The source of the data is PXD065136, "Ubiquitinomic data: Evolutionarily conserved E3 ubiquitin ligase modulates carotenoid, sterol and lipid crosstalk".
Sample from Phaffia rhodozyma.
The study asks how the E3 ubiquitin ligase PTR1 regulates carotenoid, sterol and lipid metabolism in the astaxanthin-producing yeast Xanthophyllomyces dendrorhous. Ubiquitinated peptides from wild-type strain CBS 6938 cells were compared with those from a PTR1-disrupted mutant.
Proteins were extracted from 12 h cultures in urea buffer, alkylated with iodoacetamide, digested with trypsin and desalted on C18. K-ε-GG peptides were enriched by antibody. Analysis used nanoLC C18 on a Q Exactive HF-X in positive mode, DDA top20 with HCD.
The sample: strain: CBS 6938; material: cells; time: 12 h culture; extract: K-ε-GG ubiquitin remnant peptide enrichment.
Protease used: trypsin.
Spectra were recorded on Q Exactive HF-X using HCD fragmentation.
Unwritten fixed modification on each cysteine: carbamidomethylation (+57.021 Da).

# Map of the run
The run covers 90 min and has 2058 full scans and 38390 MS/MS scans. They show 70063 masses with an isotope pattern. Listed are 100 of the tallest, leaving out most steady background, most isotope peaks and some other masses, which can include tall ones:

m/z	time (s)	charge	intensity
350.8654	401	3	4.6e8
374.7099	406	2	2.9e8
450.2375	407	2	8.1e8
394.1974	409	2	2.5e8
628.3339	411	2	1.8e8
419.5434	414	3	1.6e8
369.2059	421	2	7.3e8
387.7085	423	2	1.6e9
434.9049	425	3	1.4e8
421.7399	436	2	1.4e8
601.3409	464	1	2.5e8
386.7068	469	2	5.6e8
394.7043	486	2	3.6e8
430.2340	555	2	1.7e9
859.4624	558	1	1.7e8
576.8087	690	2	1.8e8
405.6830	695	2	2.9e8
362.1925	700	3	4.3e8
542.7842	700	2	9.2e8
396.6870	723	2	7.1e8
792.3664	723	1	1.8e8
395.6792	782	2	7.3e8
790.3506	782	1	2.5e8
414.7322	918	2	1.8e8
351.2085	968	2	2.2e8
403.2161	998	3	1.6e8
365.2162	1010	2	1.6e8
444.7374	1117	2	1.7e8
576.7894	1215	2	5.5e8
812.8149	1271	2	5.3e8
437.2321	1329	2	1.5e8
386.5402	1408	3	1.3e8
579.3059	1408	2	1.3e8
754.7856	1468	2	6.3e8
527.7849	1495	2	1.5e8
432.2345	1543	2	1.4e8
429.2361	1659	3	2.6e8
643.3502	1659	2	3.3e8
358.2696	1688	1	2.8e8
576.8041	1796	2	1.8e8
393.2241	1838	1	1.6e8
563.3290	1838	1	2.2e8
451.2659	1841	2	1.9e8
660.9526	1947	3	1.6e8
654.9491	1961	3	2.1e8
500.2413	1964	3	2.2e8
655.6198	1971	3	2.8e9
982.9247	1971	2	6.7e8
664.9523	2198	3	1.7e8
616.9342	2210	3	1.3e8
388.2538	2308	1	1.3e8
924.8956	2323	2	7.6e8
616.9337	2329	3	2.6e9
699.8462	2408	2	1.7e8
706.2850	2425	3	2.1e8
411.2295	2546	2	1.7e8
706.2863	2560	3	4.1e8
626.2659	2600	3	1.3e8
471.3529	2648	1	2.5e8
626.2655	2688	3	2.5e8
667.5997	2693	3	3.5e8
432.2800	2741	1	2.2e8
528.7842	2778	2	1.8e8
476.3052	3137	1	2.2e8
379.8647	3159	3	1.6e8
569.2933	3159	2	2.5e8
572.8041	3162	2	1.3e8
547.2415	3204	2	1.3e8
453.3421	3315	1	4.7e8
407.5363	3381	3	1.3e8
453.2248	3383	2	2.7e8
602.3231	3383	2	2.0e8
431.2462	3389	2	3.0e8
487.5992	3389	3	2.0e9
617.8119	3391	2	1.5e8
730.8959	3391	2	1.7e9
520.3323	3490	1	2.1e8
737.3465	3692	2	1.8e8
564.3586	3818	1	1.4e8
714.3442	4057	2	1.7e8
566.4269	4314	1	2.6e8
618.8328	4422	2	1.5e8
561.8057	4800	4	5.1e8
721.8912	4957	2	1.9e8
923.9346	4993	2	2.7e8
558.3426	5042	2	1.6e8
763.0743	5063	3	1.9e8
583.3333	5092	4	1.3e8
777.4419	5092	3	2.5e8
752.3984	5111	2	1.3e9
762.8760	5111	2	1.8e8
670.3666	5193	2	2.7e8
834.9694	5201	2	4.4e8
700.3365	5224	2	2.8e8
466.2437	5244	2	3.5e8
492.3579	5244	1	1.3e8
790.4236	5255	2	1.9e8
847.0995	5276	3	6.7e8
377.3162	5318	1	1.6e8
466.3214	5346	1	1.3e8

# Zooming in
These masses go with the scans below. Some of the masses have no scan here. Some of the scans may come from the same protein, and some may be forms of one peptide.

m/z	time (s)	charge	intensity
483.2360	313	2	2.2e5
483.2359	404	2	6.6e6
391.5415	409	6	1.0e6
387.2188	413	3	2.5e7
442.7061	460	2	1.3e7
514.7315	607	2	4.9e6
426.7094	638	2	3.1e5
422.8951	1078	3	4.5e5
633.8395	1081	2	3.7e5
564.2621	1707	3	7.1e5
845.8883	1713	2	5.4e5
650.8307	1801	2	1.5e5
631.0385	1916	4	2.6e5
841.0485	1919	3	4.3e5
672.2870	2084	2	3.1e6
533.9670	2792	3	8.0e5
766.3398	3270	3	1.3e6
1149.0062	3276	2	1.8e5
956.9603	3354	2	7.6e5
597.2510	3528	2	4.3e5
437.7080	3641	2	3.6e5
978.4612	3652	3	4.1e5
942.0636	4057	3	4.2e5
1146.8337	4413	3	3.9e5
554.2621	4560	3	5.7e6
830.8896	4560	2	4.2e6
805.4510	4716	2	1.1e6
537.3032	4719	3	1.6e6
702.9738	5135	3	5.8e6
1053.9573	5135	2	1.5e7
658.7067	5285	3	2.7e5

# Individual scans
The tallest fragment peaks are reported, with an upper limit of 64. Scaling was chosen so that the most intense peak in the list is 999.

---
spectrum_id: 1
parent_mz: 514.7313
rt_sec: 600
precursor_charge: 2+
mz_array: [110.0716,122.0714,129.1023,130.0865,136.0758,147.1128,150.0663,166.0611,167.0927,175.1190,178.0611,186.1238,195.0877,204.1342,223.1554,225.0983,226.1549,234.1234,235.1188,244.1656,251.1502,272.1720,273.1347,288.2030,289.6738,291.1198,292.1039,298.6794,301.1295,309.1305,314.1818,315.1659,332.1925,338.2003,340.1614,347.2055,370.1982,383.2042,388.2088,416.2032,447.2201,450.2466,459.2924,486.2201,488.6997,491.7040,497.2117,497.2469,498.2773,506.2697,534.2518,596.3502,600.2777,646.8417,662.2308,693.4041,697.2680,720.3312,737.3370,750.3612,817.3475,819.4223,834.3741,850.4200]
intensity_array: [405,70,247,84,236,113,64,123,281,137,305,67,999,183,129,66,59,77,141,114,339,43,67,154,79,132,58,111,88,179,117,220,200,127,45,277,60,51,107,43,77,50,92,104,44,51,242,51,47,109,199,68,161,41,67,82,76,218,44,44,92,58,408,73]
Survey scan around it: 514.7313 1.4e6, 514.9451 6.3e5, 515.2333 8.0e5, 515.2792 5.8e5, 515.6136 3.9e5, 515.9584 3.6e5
Ions assigned:
147.1128,y_1
204.1342,y_2
332.1925,y_3
447.2201,y_4
534.2518,y_5
720.3312,y_6
834.3741,y_7
486.2201,y_8^2+
195.0877,b_2
309.1305,b_3
697.2680,b_6
129.1023,y_1-H2O
130.0865,y_1-NH3
186.1238,y_2-H2O
314.1818,y_3-H2O
315.1659,y_3-NH3
817.3475,y_7-NH3
291.1198,b_3-H2O
292.1039,b_3-NH3
167.0927,a_2
273.1347,internal NW-CO
301.1295,internal NW
110.0716,immonium H
Matches:
#1 GHNWSDQGK [99%]
From: Uncharacterized protein (A0A0F7SHM0, Phaffia rhodozyma)

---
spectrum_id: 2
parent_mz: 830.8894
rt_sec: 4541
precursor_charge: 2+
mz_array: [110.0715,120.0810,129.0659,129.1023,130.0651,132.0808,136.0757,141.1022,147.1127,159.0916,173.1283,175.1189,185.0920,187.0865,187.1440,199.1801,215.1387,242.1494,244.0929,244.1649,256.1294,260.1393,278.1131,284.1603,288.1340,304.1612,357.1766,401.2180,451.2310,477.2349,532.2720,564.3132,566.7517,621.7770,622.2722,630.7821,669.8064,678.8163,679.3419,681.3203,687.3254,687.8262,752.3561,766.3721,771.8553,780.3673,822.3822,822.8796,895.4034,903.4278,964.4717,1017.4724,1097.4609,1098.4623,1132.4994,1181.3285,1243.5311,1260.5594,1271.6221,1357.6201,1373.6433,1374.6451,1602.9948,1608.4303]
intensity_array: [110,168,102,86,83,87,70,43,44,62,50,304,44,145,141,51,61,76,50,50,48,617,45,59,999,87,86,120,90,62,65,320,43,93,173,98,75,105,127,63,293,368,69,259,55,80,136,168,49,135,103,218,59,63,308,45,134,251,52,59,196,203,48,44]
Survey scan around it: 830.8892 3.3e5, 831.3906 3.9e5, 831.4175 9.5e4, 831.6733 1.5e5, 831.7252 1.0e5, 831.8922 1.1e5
Ions assigned:
175.1189,y_1
304.1612,y_2
451.2310,y_3
564.3132,y_4
679.3419,y_5
766.3721,y_6
903.4278,y_7
1017.4724,y_8
1132.4994,y_9
566.7517,y_9^2+
1260.5594,y_10
630.7821,y_10^2+
1373.6433,y_11
687.3254,y_11^2+
780.3673,y_12^2+
288.1340,b_2
401.2180,b_3
895.4034,b_7
1097.4609,b_9
1357.6201,b_11
1243.5311,y_10-NH3
621.7770,y_10-H2O^2+
622.2722,y_10-NH3^2+
678.8163,y_11-NH3^2+
771.8553,y_12-NH3^2+
260.1393,a_2
822.3822,precursor-NH3^2+
242.1494,internal LQ
244.0929,internal QD
357.1766,internal LQD
110.0715,immonium H
120.0810,immonium F
159.0916,immonium W
687.8262,y_11^2+ isotope
822.8796,precursor-NH3^2+ isotope
1098.4623,b_9 isotope
1374.6451,y_11 isotope
Matches:
#1 TWLQDNHSDLFER [99%]
From: Translation machinery-associated protein 22 (A0A0F7SNQ5, Phaffia rhodozyma)

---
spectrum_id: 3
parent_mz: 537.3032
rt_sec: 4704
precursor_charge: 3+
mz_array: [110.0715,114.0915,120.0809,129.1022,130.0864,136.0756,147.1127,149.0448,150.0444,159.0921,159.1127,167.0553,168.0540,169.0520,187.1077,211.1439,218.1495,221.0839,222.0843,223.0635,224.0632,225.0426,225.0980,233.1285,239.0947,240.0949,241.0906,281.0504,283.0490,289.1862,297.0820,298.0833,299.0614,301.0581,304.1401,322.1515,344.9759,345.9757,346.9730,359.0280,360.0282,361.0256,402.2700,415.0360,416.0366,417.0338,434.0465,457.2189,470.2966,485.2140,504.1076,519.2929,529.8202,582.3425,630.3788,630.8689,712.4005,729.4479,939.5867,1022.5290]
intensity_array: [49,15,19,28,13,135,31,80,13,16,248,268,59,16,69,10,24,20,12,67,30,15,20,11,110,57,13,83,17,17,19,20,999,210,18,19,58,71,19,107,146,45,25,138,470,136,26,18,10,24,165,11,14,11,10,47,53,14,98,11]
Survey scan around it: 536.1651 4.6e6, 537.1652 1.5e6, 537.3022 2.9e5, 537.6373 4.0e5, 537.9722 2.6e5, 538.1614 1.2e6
Ions assigned:
147.1127,y_1
218.1495,y_2
289.1862,y_3
402.2700,y_4
630.3788,y_6
729.4479,y_7
939.5867,y_9
470.2966,y_9^2+
582.3425,y_11^2+
630.8689,y_12^2+
712.4005,y_13^2+
187.1077,b_2
129.1022,y_1-H2O
130.0864,y_1-NH3
529.8202,y_10-H2O^2+
159.1127,a_2
110.0715,immonium H
136.0756,immonium Y
Matches:
#1 SVYPSHPLVLDLAAK [99%]
From: Coatomer subunit epsilon (A0A0F7SEH7, Phaffia rhodozyma)

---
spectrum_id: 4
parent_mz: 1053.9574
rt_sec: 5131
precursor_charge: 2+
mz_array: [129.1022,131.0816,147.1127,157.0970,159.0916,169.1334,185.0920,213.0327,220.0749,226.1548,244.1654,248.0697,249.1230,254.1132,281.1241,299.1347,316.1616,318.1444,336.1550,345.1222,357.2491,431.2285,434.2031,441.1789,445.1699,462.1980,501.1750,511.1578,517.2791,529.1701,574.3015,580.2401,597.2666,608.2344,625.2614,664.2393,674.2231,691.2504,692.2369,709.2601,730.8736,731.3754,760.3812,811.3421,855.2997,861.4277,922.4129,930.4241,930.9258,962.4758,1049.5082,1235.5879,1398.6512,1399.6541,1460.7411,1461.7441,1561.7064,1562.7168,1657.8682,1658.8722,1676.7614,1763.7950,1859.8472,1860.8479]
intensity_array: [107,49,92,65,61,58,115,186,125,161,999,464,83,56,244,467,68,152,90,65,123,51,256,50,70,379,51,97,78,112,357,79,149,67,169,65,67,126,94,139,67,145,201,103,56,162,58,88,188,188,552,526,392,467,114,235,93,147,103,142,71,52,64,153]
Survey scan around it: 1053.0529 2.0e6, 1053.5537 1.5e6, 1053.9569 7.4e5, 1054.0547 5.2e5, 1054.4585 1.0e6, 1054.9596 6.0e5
Ions assigned:
147.1127,y_1
244.1654,y_2
357.2491,y_3
517.2791,y_4
574.3015,y_5
760.3812,y_6
861.4277,y_7
962.4758,y_8
1049.5082,y_9
1235.5879,y_10
1398.6512,y_11
1561.7064,y_12
1859.8472,y_15
930.4241,y_15^2+
248.0697,b_2
345.1222,b_3
709.2601,b_6
129.1022,y_1-H2O
226.1548,y_2-H2O
529.1701,b_5-NH3
691.2504,b_6-H2O
692.2369,b_6-NH3
855.2997,b_7-NH3
220.0749,a_2
157.0970,internal PS-CO
185.0920,internal PS
281.1241,internal PSN-H2O
299.1347,internal PSN
441.1789,internal NYY
462.1980,internal PSNY
625.2614,internal PSNYY
811.3421,internal PSNYYW
159.0916,immonium W
930.9258,y_15^2+ isotope
1399.6541,y_11 isotope
1562.7168,y_12 isotope
Matches:
#1 SCPSNYYWSTTWGCIPK [99%]
From: Uncharacterized protein (A0A0F7SHM0, Phaffia rhodozyma)

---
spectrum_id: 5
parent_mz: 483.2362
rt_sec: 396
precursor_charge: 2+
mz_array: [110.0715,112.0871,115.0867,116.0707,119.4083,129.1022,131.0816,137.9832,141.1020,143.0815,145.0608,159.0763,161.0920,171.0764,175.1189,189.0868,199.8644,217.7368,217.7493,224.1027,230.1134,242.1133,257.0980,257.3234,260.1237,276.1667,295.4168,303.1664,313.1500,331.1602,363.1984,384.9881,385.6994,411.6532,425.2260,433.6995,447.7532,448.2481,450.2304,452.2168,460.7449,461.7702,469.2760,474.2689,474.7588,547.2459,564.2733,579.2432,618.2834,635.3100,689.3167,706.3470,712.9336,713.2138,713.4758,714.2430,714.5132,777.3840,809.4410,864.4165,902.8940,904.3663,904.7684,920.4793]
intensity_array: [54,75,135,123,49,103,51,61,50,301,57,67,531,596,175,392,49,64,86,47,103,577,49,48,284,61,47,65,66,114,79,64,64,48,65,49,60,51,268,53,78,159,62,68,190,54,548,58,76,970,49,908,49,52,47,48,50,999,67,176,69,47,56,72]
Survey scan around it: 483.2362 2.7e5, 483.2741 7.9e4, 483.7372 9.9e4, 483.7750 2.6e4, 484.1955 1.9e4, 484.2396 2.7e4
Ions assigned:
175.1189,y_1
276.1667,y_2
363.1984,y_3
450.2304,y_4
564.2733,y_5
635.3100,y_6
706.3470,y_7
777.3840,y_8
864.4165,y_9
189.0868,b_2
260.1237,b_3
331.1602,b_4
547.2459,y_5-NH3
618.2834,y_6-NH3
689.3167,y_7-NH3
171.0764,b_2-H2O
242.1133,b_3-H2O
313.1500,b_4-H2O
161.0920,a_2
303.1664,a_4
115.0867,internal AA-CO
131.0816,internal SA-CO
143.0815,internal AA
159.0763,internal SA
230.1134,internal SAA
112.0871,immonium R-NH3
Matches:
#1 TSAAANSSTR [99%]
From: Uncharacterized protein (A0A0F7SHM0, Phaffia rhodozyma)

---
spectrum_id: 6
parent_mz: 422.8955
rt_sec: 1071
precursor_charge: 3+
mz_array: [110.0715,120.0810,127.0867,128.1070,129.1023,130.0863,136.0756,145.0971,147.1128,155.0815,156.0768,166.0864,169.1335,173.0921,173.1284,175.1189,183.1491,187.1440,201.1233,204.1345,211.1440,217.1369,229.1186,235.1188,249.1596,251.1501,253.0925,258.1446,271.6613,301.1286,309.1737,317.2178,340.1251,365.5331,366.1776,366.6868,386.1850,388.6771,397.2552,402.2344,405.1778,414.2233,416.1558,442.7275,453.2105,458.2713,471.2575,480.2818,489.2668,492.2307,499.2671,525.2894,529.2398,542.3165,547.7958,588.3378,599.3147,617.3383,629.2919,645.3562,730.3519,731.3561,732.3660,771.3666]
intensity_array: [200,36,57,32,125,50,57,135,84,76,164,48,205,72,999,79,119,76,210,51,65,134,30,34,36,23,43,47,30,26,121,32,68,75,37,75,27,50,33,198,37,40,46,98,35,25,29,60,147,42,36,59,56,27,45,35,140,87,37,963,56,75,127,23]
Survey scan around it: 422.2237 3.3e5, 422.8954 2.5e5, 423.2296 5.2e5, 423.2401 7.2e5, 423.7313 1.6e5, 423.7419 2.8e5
Ions assigned:
156.0768,y_1
492.2307,y_5
629.2919,y_6
771.3666,y_8
386.1850,y_8^2+
442.7275,y_9^2+
499.2671,y_10^2+
547.7958,y_11^2+
365.5331,y_11^3+
173.0921,b_2
155.0815,b_2-H2O
145.0971,a_2
110.0715,immonium H
Matches:
#1 TAPILAAHGAAHH [90%]
From: Coatomer subunit epsilon (A0A0F7SEH7, Phaffia rhodozyma)

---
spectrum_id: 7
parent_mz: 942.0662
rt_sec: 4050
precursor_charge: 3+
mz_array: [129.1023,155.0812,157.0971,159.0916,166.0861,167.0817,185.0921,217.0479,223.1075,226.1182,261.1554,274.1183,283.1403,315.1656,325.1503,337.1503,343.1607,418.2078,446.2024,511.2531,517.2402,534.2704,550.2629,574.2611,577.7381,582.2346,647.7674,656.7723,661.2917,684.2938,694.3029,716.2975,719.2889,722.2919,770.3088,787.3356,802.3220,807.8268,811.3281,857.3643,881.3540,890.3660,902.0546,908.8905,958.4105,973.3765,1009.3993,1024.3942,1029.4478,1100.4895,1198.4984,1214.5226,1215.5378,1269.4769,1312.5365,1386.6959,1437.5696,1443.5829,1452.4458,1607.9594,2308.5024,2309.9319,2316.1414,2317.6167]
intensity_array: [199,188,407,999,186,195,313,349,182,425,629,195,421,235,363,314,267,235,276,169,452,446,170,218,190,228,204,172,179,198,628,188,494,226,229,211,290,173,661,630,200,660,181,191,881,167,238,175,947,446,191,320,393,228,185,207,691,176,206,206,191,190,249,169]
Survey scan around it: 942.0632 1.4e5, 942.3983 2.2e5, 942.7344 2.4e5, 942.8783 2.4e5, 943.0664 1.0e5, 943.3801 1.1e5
Ions assigned:
261.1554,y_2
534.2704,y_4
694.3029,y_5
857.3643,y_6
958.4105,y_7
1029.4478,y_8
1100.4895,y_9
1214.5226,y_10
155.0812,b_2
283.1403,b_3
446.2024,b_4
517.2402,b_5
574.2611,b_6
661.2917,b_7
1009.3993,b_10
129.1023,y_1-H2O
418.2078,a_4
159.0916,immonium W
Matches:
#1 GPQYAGSTSCPSGSSWNAATYCCINK [99%]
From: Uncharacterized protein (A0A0F7SHM0, Phaffia rhodozyma)

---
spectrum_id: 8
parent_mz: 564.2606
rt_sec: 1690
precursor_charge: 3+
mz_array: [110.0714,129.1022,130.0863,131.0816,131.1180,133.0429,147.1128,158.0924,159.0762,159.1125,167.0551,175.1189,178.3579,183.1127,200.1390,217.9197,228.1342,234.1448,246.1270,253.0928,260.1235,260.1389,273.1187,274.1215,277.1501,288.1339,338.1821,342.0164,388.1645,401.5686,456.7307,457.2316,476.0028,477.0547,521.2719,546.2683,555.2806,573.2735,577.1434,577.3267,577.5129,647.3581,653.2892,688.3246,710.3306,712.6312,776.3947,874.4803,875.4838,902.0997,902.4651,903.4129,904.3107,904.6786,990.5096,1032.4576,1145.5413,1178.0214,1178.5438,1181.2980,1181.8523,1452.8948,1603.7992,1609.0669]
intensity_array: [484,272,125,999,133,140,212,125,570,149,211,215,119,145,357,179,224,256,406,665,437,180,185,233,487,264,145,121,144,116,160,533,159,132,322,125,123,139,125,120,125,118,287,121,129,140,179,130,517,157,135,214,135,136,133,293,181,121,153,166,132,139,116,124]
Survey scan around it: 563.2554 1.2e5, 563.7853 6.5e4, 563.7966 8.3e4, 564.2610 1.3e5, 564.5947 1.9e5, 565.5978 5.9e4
Ions assigned:
147.1128,y_1
234.1448,y_2
688.3246,y_6
903.4129,y_8
1032.4576,y_9
1145.5413,y_10
573.2735,y_10^2+
653.2892,y_11^2+
159.0762,b_2
273.1187,b_3
129.1022,y_1-H2O
130.0863,y_1-NH3
131.0816,a_2
388.1645,internal NLC
110.0714,immonium H
133.0429,immonium C(cam)
Matches:
#1 SANLCIETNHDTTSK [99%]
From: Uncharacterized protein (A0A0F7SHM0, Phaffia rhodozyma)

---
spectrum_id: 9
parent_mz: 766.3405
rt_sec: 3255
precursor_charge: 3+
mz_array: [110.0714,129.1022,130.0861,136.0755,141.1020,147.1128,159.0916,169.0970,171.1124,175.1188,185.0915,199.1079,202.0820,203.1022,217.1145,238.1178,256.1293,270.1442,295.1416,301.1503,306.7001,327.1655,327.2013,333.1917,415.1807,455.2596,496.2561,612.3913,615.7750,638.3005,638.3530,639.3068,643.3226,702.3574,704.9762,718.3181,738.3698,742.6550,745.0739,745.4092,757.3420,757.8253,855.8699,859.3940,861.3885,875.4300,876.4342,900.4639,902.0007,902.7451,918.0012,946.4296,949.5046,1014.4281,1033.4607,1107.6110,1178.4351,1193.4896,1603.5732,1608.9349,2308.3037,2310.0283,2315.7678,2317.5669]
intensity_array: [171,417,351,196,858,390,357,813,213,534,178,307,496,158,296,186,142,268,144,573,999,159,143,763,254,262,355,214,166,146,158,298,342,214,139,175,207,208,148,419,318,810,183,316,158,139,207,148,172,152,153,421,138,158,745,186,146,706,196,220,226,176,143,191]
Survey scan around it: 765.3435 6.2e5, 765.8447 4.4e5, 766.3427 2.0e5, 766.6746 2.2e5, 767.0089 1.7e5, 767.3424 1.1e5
Ions assigned:
147.1128,y_1
333.1917,y_2
496.2561,y_3
643.3226,y_4
859.3940,y_6
946.4296,y_7
1033.4607,y_8
1193.4896,y_9
718.3181,y_10^2+
855.8699,y_13^2+
1014.4281,y_16^2+
742.6550,y_18^3+
169.0970,b_2
270.1442,b_3
129.1022,y_1-H2O
130.0861,y_1-NH3
757.3420,b_8-H2O
141.1020,a_2
171.1124,internal PT-CO
185.0915,internal TT-H2O
199.1079,internal PT
203.1022,internal TT
136.0755,immonium Y
159.0916,immonium W
Matches:
#1 APTTTDTSSK[+114.0429]CSSSEFYWK [99%]
From: Uncharacterized protein (A0A0F7SHM0, Phaffia rhodozyma)

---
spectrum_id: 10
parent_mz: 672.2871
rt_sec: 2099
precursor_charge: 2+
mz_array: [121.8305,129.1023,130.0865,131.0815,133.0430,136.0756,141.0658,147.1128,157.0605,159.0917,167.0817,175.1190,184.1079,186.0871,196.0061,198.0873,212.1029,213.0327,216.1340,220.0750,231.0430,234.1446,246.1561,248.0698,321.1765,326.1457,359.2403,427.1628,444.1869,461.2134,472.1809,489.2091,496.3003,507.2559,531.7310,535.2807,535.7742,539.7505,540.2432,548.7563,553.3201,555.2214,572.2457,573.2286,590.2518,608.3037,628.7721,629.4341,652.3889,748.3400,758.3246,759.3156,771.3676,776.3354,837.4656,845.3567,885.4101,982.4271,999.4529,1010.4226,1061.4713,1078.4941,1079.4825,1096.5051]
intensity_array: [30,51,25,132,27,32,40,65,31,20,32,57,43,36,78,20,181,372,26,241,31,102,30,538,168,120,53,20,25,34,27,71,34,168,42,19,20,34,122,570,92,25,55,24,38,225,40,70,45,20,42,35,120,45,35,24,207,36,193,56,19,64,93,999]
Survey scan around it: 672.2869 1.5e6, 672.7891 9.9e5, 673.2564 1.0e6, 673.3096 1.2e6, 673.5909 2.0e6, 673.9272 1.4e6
Ions assigned:
147.1128,y_1
234.1446,y_2
321.1765,y_3
507.2559,y_4
608.3037,y_5
771.3676,y_6
885.4101,y_7
999.4529,y_8
1096.5051,y_9
548.7563,y_9^2+
628.7721,y_10^2+
248.0698,b_2
129.1023,y_1-H2O
130.0865,y_1-NH3
216.1340,y_2-H2O
982.4271,y_8-NH3
1078.4941,y_9-H2O
1079.4825,y_9-NH3
539.7505,y_9-H2O^2+
540.2432,y_9-NH3^2+
220.0750,a_2
184.1079,internal PN-CO
212.1029,internal PN
326.1457,internal PNN
489.2091,internal PNNY
776.3354,internal PNNYTW
133.0430,immonium C(cam)
136.0756,immonium Y
159.0917,immonium W
Matches:
#1 SCPNNYTWSSK [99%]
From: Uncharacterized protein (A0A0F7SHM0, Phaffia rhodozyma)

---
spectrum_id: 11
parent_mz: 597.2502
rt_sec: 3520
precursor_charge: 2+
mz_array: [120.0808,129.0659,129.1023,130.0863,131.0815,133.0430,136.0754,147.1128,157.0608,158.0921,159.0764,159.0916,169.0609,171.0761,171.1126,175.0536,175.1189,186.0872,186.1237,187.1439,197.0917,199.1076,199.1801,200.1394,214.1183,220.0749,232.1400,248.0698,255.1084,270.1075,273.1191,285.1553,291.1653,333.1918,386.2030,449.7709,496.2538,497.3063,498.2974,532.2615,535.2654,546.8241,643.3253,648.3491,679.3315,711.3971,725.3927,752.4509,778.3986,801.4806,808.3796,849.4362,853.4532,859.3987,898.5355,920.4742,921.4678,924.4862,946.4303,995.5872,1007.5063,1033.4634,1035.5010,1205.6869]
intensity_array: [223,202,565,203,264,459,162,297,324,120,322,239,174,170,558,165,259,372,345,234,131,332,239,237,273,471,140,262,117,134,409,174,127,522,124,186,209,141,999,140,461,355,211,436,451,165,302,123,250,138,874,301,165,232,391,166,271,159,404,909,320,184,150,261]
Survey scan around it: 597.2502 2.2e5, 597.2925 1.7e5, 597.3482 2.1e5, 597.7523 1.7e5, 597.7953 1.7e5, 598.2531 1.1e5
Relative to scan 9, this peptide measures about 1103.51 Da lighter. Recurring here: scan 9's y_1, y_2, y_3, y_4, y_6, y_7 and y_8.
Ions assigned:
147.1128,y_1
333.1918,y_2
496.2538,y_3
643.3253,y_4
859.3987,y_6
946.4303,y_7
1033.4634,y_8
248.0698,b_2
129.1023,y_1-H2O
130.0863,y_1-NH3
133.0430,a_1
220.0749,a_2
120.0808,immonium F
136.0754,immonium Y
159.0916,immonium W
Matches:
#1 CSSSEFYWK [99%]
From: Uncharacterized protein (A0A0F7SHM0, Phaffia rhodozyma)
Further peaks fit a co-eluting peptide: GQSAAVFWNGR, charge 2, m/z 596.80; its peaks: y_1 175.1189, b_2 186.0872, y_2 232.1400, b_3 273.1191, y_4 532.2615, y_5 679.3315, y_6 778.3986, y_7 849.4362, y_8 920.4742, y_9 1007.5063

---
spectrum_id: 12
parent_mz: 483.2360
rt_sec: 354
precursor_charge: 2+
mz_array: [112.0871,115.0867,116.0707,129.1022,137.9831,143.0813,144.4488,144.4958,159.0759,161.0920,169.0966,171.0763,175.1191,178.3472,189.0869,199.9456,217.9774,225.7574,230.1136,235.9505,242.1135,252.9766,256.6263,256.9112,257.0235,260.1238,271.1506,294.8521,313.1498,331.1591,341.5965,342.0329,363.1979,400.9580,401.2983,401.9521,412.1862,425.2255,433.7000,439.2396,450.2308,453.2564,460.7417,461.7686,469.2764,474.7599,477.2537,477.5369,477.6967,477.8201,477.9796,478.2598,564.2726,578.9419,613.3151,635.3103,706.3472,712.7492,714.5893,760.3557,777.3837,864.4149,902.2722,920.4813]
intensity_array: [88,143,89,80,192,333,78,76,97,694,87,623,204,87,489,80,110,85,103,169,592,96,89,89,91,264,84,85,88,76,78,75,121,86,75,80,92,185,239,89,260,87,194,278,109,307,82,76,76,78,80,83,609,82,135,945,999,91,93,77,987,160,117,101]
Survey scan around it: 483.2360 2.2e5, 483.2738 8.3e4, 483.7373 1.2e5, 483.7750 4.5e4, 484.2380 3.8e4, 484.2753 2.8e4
The same precursor as scan 5. The peaks in common include scan 5's y_1, y_3, y_4, y_5, y_6, y_7, y_8 and y_9.
Ions assigned:
175.1191,y_1
363.1979,y_3
450.2308,y_4
564.2726,y_5
635.3103,y_6
706.3472,y_7
777.3837,y_8
864.4149,y_9
189.0869,b_2
260.1238,b_3
331.1591,b_4
760.3557,y_8-NH3
171.0763,b_2-H2O
242.1135,b_3-H2O
313.1498,b_4-H2O
161.0920,a_2
115.0867,internal AA-CO
143.0813,internal AA
159.0759,internal SA
230.1136,internal SAA
112.0871,immonium R-NH3
Matches:
#1 TSAAANSSTR [99%]
From: Uncharacterized protein (A0A0F7SHM0, Phaffia rhodozyma)

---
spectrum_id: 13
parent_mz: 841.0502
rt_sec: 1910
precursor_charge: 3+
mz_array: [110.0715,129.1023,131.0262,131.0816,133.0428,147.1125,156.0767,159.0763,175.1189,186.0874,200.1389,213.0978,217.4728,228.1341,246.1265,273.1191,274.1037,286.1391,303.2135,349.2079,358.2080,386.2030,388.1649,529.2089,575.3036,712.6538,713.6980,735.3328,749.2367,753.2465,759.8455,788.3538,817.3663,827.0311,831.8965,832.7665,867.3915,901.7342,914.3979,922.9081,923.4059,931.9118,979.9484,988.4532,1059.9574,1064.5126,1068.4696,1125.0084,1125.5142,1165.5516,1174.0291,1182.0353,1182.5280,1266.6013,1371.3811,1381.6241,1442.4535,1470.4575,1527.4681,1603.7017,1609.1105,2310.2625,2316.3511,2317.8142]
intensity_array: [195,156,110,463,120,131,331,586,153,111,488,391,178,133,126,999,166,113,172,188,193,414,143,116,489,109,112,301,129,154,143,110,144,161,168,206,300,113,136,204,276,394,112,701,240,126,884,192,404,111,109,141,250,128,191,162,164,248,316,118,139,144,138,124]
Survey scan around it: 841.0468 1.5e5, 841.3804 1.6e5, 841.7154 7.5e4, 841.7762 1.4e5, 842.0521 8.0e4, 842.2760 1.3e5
Against scan 8, the neutral mass is about 830.37 Da heavier. The peaks in common include that scan's b_2, b_3 and y_1. Moved by the same mass, divided by the ion's charge: scan 8's y_2 to 1064.5126 (y_8 here), y_10^2+ to 988.4532 (y_16^2+ here), y_11^2+ to 1068.4696 (y_17^2+ here).
Ions assigned:
147.1125,y_1
349.2079,y_3
575.3036,y_5
735.3328,y_6
1064.5126,y_8
1165.5516,y_9
1266.6013,y_10
1381.6241,y_11
759.8455,y_12^2+
867.3915,y_14^2+
931.9118,y_15^2+
988.4532,y_16^2+
1068.4696,y_17^2+
1125.0084,y_18^2+
1182.0353,y_19^2+
159.0763,b_2
273.1191,b_3
386.2030,b_4
788.3538,b_7
129.1023,y_1-H2O
922.9081,y_15-H2O^2+
923.4059,y_15-NH3^2+
979.9484,y_16-NH3^2+
1059.9574,y_17-NH3^2+
529.2089,b_5-NH3
131.0816,a_2
358.2080,a_4
186.0874,internal AN
200.1389,internal NL-CO
228.1341,internal NL
388.1649,internal NLC
110.0715,immonium H
133.0428,immonium C(cam)
1125.5142,y_18^2+ isotope
1182.5280,y_19^2+ isotope
Matches:
#1 SANLCIETNHDTTSK[+114.0429]CPETTK [99%]
From: Uncharacterized protein (A0A0F7SHM0, Phaffia rhodozyma)

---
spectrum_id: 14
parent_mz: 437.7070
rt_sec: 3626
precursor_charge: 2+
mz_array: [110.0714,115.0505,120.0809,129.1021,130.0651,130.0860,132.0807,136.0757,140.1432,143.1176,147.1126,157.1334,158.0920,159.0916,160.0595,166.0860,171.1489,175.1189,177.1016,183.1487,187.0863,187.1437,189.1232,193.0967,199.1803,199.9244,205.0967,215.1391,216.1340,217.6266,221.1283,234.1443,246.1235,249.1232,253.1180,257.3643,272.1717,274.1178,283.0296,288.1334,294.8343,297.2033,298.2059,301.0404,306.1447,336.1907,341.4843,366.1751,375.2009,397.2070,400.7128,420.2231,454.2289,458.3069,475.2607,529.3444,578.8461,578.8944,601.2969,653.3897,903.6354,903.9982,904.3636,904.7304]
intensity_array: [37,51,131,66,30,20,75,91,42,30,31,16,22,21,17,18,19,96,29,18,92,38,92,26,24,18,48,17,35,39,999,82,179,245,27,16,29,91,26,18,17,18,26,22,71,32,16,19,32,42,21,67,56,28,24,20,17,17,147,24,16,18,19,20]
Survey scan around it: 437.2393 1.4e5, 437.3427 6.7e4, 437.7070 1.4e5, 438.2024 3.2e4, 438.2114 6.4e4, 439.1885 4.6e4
Ions assigned:
147.1126,y_1
234.1443,y_2
397.2070,y_3
454.2289,y_4
601.2969,y_5
274.1178,b_2
129.1021,y_1-H2O
130.0860,y_1-NH3
216.1340,y_2-H2O
246.1235,a_2
120.0809,immonium F
136.0757,immonium Y
159.0916,immonium W
Matches:
#1 SWFGYSK [90%]
From: AAA-type ATPase containing the bromodomain (A0A0F7SN82, Phaffia rhodozyma)

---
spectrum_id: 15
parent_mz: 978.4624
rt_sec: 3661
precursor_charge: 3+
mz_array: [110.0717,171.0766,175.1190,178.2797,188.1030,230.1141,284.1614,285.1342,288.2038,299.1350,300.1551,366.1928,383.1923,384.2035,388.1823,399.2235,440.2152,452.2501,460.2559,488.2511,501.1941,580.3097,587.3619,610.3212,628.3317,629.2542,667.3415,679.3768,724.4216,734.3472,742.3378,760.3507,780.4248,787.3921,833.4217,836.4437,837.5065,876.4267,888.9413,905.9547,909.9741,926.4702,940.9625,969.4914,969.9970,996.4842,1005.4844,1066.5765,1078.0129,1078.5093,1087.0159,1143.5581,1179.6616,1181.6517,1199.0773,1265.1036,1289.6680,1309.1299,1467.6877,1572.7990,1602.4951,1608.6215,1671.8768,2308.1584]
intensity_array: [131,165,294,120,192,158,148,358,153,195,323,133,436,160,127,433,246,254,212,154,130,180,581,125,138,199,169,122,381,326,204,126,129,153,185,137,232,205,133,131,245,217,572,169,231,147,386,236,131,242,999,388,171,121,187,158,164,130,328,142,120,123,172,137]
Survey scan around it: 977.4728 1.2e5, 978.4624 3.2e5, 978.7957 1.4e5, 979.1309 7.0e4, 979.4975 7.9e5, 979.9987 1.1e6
Ions assigned:
175.1190,y_1
288.2038,y_2
587.3619,y_4
724.4216,y_5
837.5065,y_6
1066.5765,y_8
1179.6616,y_9
833.4217,y_13^2+
940.9625,y_15^2+
1005.4844,y_16^2+
1087.0159,y_17^2+
1143.5581,y_18^2+
1265.1036,y_20^2+
230.1141,b_3
760.3507,b_8
888.9413,y_14-NH3^2+
996.4842,y_16-H2O^2+
1078.0129,y_17-H2O^2+
1078.5093,y_17-NH3^2+
1199.0773,y_19-NH3^2+
299.1350,b_4-H2O
501.1941,b_6-H2O
629.2542,b_7-H2O
742.3378,b_8-H2O
1608.6215,b_15-NH3
110.0717,immonium H
Matches:
#1 AGTSSDQIYESQNDEQLNDLHGK[+114.0429]LR picked at isotope +1 [99%]
From: BET1 (A0A0F7SER6, Phaffia rhodozyma)

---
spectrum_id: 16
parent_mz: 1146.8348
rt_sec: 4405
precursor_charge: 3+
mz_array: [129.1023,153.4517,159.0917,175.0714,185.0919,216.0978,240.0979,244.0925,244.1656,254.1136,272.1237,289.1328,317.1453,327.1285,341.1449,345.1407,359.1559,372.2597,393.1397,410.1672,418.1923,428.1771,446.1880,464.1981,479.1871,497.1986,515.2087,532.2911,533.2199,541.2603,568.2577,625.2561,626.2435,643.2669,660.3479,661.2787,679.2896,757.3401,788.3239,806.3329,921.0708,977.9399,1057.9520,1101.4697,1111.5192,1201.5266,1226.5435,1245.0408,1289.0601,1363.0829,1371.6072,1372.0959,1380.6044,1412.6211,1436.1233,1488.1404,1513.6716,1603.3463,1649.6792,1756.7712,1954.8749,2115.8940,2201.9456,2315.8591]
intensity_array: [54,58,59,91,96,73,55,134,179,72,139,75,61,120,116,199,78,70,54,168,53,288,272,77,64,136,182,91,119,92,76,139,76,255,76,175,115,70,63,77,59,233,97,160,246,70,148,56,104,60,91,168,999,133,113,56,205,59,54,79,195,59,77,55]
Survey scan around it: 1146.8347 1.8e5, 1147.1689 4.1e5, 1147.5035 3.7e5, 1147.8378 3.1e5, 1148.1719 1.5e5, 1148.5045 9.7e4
Ions assigned:
244.1656,y_2
372.2597,y_3
532.2911,y_4
660.3479,y_5
1111.5192,y_9
1226.5435,y_10
1412.6211,y_11
1513.6716,y_12
757.3401,y_12^2+
1756.7712,y_14
1954.8749,y_16
977.9399,y_16^2+
1057.9520,y_17^2+
2201.9456,y_18
1101.4697,y_18^2+
1201.5266,y_20^2+
1245.0408,y_21^2+
1380.6044,y_24^2+
1488.1404,y_26^2+
175.0714,b_2
464.1981,b_5
679.2896,b_7
129.1023,y_1-H2O
1371.6072,y_24-H2O^2+
1372.0959,y_24-NH3^2+
1436.1233,y_25-NH3^2+
244.0925,b_3-H2O
345.1407,b_4-H2O
446.1880,b_5-H2O
533.2199,b_6-H2O
661.2787,b_7-H2O
185.0919,internal PS
216.0978,internal SQ
254.1136,internal PSS-H2O
272.1237,internal PSS
289.1328,internal CK
317.1453,internal TSQ
359.1559,internal PSSS
418.1923,internal TTSQ
159.0917,immonium W
Matches:
#1 SSSTTSQPSSSSISCPTGWTWDSSNYQCKPK [99%]
From: Uncharacterized protein (A0A0F7SHM0, Phaffia rhodozyma)

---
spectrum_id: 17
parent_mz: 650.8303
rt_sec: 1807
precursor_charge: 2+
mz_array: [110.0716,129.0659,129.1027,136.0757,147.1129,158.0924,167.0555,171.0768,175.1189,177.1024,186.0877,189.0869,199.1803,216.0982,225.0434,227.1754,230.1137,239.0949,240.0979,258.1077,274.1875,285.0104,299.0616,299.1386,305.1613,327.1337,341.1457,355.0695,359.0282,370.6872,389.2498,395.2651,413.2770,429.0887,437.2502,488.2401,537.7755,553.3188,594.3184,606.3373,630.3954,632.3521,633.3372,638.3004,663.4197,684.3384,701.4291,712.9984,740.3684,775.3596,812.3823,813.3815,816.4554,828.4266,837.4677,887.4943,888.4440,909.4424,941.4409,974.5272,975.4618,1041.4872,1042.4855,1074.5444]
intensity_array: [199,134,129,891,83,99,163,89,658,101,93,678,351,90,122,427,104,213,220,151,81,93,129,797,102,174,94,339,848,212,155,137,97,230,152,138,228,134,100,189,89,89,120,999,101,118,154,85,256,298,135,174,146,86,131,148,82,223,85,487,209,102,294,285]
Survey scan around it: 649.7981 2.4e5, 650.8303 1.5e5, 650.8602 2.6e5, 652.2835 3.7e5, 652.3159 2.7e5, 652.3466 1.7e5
Ions assigned:
147.1129,y_1
389.2498,y_2
630.3954,y_4
701.4291,y_5
816.4554,y_6
887.4943,y_7
974.5272,y_8
327.1337,b_2
129.1027,y_1-H2O
299.1386,a_2
258.1077,internal ADA
136.0757,immonium Y
Matches:
#1 YYSADALQK[+114.0429]K [99%]
From: Translation machinery-associated protein 22 (A0A0F7SNQ5, Phaffia rhodozyma)

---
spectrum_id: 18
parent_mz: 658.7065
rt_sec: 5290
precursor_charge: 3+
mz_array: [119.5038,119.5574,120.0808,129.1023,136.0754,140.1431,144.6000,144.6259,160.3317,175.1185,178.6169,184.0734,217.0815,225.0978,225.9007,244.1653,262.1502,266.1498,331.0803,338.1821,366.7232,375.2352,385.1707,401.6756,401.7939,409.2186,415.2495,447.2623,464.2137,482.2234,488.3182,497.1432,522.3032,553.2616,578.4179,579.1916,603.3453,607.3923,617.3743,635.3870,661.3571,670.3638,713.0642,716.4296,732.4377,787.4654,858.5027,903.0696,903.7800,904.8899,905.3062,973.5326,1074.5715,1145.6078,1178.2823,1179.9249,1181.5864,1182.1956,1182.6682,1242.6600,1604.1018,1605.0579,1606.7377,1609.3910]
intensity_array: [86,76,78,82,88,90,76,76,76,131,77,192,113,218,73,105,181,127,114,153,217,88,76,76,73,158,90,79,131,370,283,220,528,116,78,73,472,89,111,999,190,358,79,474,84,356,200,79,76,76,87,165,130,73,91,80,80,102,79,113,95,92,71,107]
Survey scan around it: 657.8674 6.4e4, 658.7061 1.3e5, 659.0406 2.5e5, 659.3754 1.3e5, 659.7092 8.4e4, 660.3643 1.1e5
Ions assigned:
175.1185,y_1
262.1502,y_2
375.2352,y_3
488.3182,y_4
603.3453,y_5
716.4296,y_6
787.4654,y_7
858.5027,y_8
973.5326,y_9
1074.5715,y_10
1145.6078,y_11
1242.6600,y_12
670.3638,y_13^2+
225.0978,b_2
338.1821,b_3
409.2186,b_4
522.3032,b_5
635.3870,b_6
732.4377,b_7
366.7232,b_7^2+
415.2495,b_8^2+
661.3571,y_13-H2O^2+
617.3743,b_6-H2O
607.3923,a_6
217.0815,internal TD
266.1498,internal PPA
385.1707,internal PATD
482.2234,internal PPATD
553.2616,internal PPATDA
Matches:
#1 SHLALLPPATDAAIDILSR [99%]
From: Coatomer subunit epsilon (A0A0F7SEH7, Phaffia rhodozyma)

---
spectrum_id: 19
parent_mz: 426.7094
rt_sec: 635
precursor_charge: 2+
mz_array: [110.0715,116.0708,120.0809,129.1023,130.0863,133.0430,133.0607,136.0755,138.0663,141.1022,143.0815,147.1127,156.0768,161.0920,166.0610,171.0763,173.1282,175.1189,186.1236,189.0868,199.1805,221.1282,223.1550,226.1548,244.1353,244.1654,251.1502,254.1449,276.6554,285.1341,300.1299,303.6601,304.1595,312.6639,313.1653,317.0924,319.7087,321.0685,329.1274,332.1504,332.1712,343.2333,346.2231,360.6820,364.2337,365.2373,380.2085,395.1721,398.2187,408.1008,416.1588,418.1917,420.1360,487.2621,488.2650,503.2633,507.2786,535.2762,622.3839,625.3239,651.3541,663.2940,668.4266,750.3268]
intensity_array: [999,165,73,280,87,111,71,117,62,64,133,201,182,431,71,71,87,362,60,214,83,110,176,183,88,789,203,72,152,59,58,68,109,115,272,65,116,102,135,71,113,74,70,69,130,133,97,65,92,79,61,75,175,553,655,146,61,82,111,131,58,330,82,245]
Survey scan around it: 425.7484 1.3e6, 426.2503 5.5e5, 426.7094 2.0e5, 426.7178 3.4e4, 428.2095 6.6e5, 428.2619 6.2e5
Ions assigned:
133.0607,y_1
251.1502,b_2
398.2187,b_3
535.2762,b_4
332.1712,b_5^2+
360.6820,b_6^2+
300.1299,y_3-H2O
380.2085,b_3-H2O
223.1550,a_2
507.2786,a_4
418.1917,precursor-NH3^2+
110.0715,immonium H
120.0809,immonium F
Matches:
#1 HLFHQGN [40%]
From: Coatomer subunit epsilon (A0A0F7SEH7, Phaffia rhodozyma), if the peptide is right

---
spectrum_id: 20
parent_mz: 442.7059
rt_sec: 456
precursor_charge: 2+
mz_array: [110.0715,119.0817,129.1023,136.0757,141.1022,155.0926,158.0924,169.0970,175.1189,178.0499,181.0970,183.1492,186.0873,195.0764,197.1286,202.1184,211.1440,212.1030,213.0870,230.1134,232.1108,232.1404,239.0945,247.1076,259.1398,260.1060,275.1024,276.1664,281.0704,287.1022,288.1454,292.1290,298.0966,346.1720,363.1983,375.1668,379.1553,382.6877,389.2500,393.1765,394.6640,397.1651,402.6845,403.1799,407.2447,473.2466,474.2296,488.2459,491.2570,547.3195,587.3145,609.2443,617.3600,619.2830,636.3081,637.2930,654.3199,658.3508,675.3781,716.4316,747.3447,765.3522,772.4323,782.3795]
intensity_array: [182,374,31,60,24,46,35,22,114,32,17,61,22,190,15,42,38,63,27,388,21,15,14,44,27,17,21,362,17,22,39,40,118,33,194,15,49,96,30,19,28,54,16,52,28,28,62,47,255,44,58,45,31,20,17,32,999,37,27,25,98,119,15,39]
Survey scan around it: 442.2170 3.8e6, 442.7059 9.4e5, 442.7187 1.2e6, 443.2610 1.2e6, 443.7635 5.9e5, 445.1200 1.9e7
Ions assigned:
175.1189,y_1
276.1664,y_2
488.2459,y_4
587.3145,y_5
747.3447,y_6
298.0966,b_2
397.1651,b_3
609.2443,b_5
158.0924,y_1-NH3
259.1398,y_2-NH3
379.1553,b_3-H2O
110.0715,immonium H
Matches:
#1 HCVPDTR [99%]
From: Uncharacterized protein (A0A0F7SHM0, Phaffia rhodozyma)
Further peaks fit a co-eluting peptide: TQYQSTR, charge 2, m/z 442.22; its peaks: b_2 230.1134, y_3 363.1983, b_3 393.1765, y_4 491.2570, y_5 654.3199, y_6 782.3795

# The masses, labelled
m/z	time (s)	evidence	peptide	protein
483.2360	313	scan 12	TSAAANSSTR	Uncharacterized protein (A0A0F7SHM0)
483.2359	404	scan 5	TSAAANSSTR	Uncharacterized protein (A0A0F7SHM0)
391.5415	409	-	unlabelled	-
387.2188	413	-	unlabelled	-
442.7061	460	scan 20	HCVPDTR	Uncharacterized protein (A0A0F7SHM0)
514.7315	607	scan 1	GHNWSDQGK	Uncharacterized protein (A0A0F7SHM0)
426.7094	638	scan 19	HLFHQGN (only a guess)	Coatomer subunit epsilon (A0A0F7SEH7), if the peptide is right
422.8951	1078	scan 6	TAPILAAHGAAHH	Coatomer subunit epsilon (A0A0F7SEH7)
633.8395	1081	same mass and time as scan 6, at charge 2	TAPILAAHGAAHH	Coatomer subunit epsilon (A0A0F7SEH7)
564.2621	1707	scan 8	SANLCIETNHDTTSK	Uncharacterized protein (A0A0F7SHM0)
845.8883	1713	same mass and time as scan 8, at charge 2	SANLCIETNHDTTSK	Uncharacterized protein (A0A0F7SHM0)
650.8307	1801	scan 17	YYSADALQK[+114.0429]K	Translation machinery-associated protein 22 (A0A0F7SNQ5)
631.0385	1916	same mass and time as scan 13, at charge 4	SANLCIETNHDTTSK[+114.0429]CPETTK	Uncharacterized protein (A0A0F7SHM0)
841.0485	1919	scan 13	SANLCIETNHDTTSK[+114.0429]CPETTK	Uncharacterized protein (A0A0F7SHM0)
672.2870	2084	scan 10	SCPNNYTWSSK	Uncharacterized protein (A0A0F7SHM0)
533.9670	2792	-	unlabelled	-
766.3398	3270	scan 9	APTTTDTSSK[+114.0429]CSSSEFYWK	Uncharacterized protein (A0A0F7SHM0)
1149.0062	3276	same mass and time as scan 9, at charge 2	APTTTDTSSK[+114.0429]CSSSEFYWK	Uncharacterized protein (A0A0F7SHM0)
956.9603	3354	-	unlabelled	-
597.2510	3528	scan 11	CSSSEFYWK	Uncharacterized protein (A0A0F7SHM0)
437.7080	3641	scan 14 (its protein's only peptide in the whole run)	SWFGYSK	AAA-type ATPase containing the bromodomain (A0A0F7SN82) (rests on one peptide)
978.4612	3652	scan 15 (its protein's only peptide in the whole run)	AGTSSDQIYESQNDEQLNDLHGK[+114.0429]LR picked at isotope +1	BET1 (A0A0F7SER6) (rests on one peptide)
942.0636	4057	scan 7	GPQYAGSTSCPSGSSWNAATYCCINK	Uncharacterized protein (A0A0F7SHM0)
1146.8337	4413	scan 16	SSSTTSQPSSSSISCPTGWTWDSSNYQCKPK	Uncharacterized protein (A0A0F7SHM0)
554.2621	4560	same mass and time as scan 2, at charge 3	TWLQDNHSDLFER	Translation machinery-associated protein 22 (A0A0F7SNQ5)
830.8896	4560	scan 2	TWLQDNHSDLFER	Translation machinery-associated protein 22 (A0A0F7SNQ5)
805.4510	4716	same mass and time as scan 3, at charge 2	SVYPSHPLVLDLAAK	Coatomer subunit epsilon (A0A0F7SEH7)
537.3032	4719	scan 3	SVYPSHPLVLDLAAK	Coatomer subunit epsilon (A0A0F7SEH7)
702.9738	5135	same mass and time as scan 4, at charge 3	SCPSNYYWSTTWGCIPK	Uncharacterized protein (A0A0F7SHM0)
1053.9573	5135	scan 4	SCPSNYYWSTTWGCIPK	Uncharacterized protein (A0A0F7SHM0)
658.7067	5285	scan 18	SHLALLPPATDAAIDILSR	Coatomer subunit epsilon (A0A0F7SEH7)

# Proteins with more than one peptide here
- Scans 1, 4, 5, 7, 8, 9, 10, 11, 12, 13, 16 and 20: 11 peptides of Uncharacterized protein (A0A0F7SHM0, Phaffia rhodozyma). These scans cover residues 53-93, 153-246, 249-255 and 268-276 of its 298 residues.
- Scans 2 and 17: 2 peptides of Translation machinery-associated protein 22 (A0A0F7SNQ5, Phaffia rhodozyma). These scans cover residues 42-64 of its 206 residues.
- Scans 3, 6 and 18: 3 peptides of Coatomer subunit epsilon (A0A0F7SEH7, Phaffia rhodozyma). These scans cover residues 45-63, 211-223 and 270-284 of its 299 residues. Scan 19 may belong here too.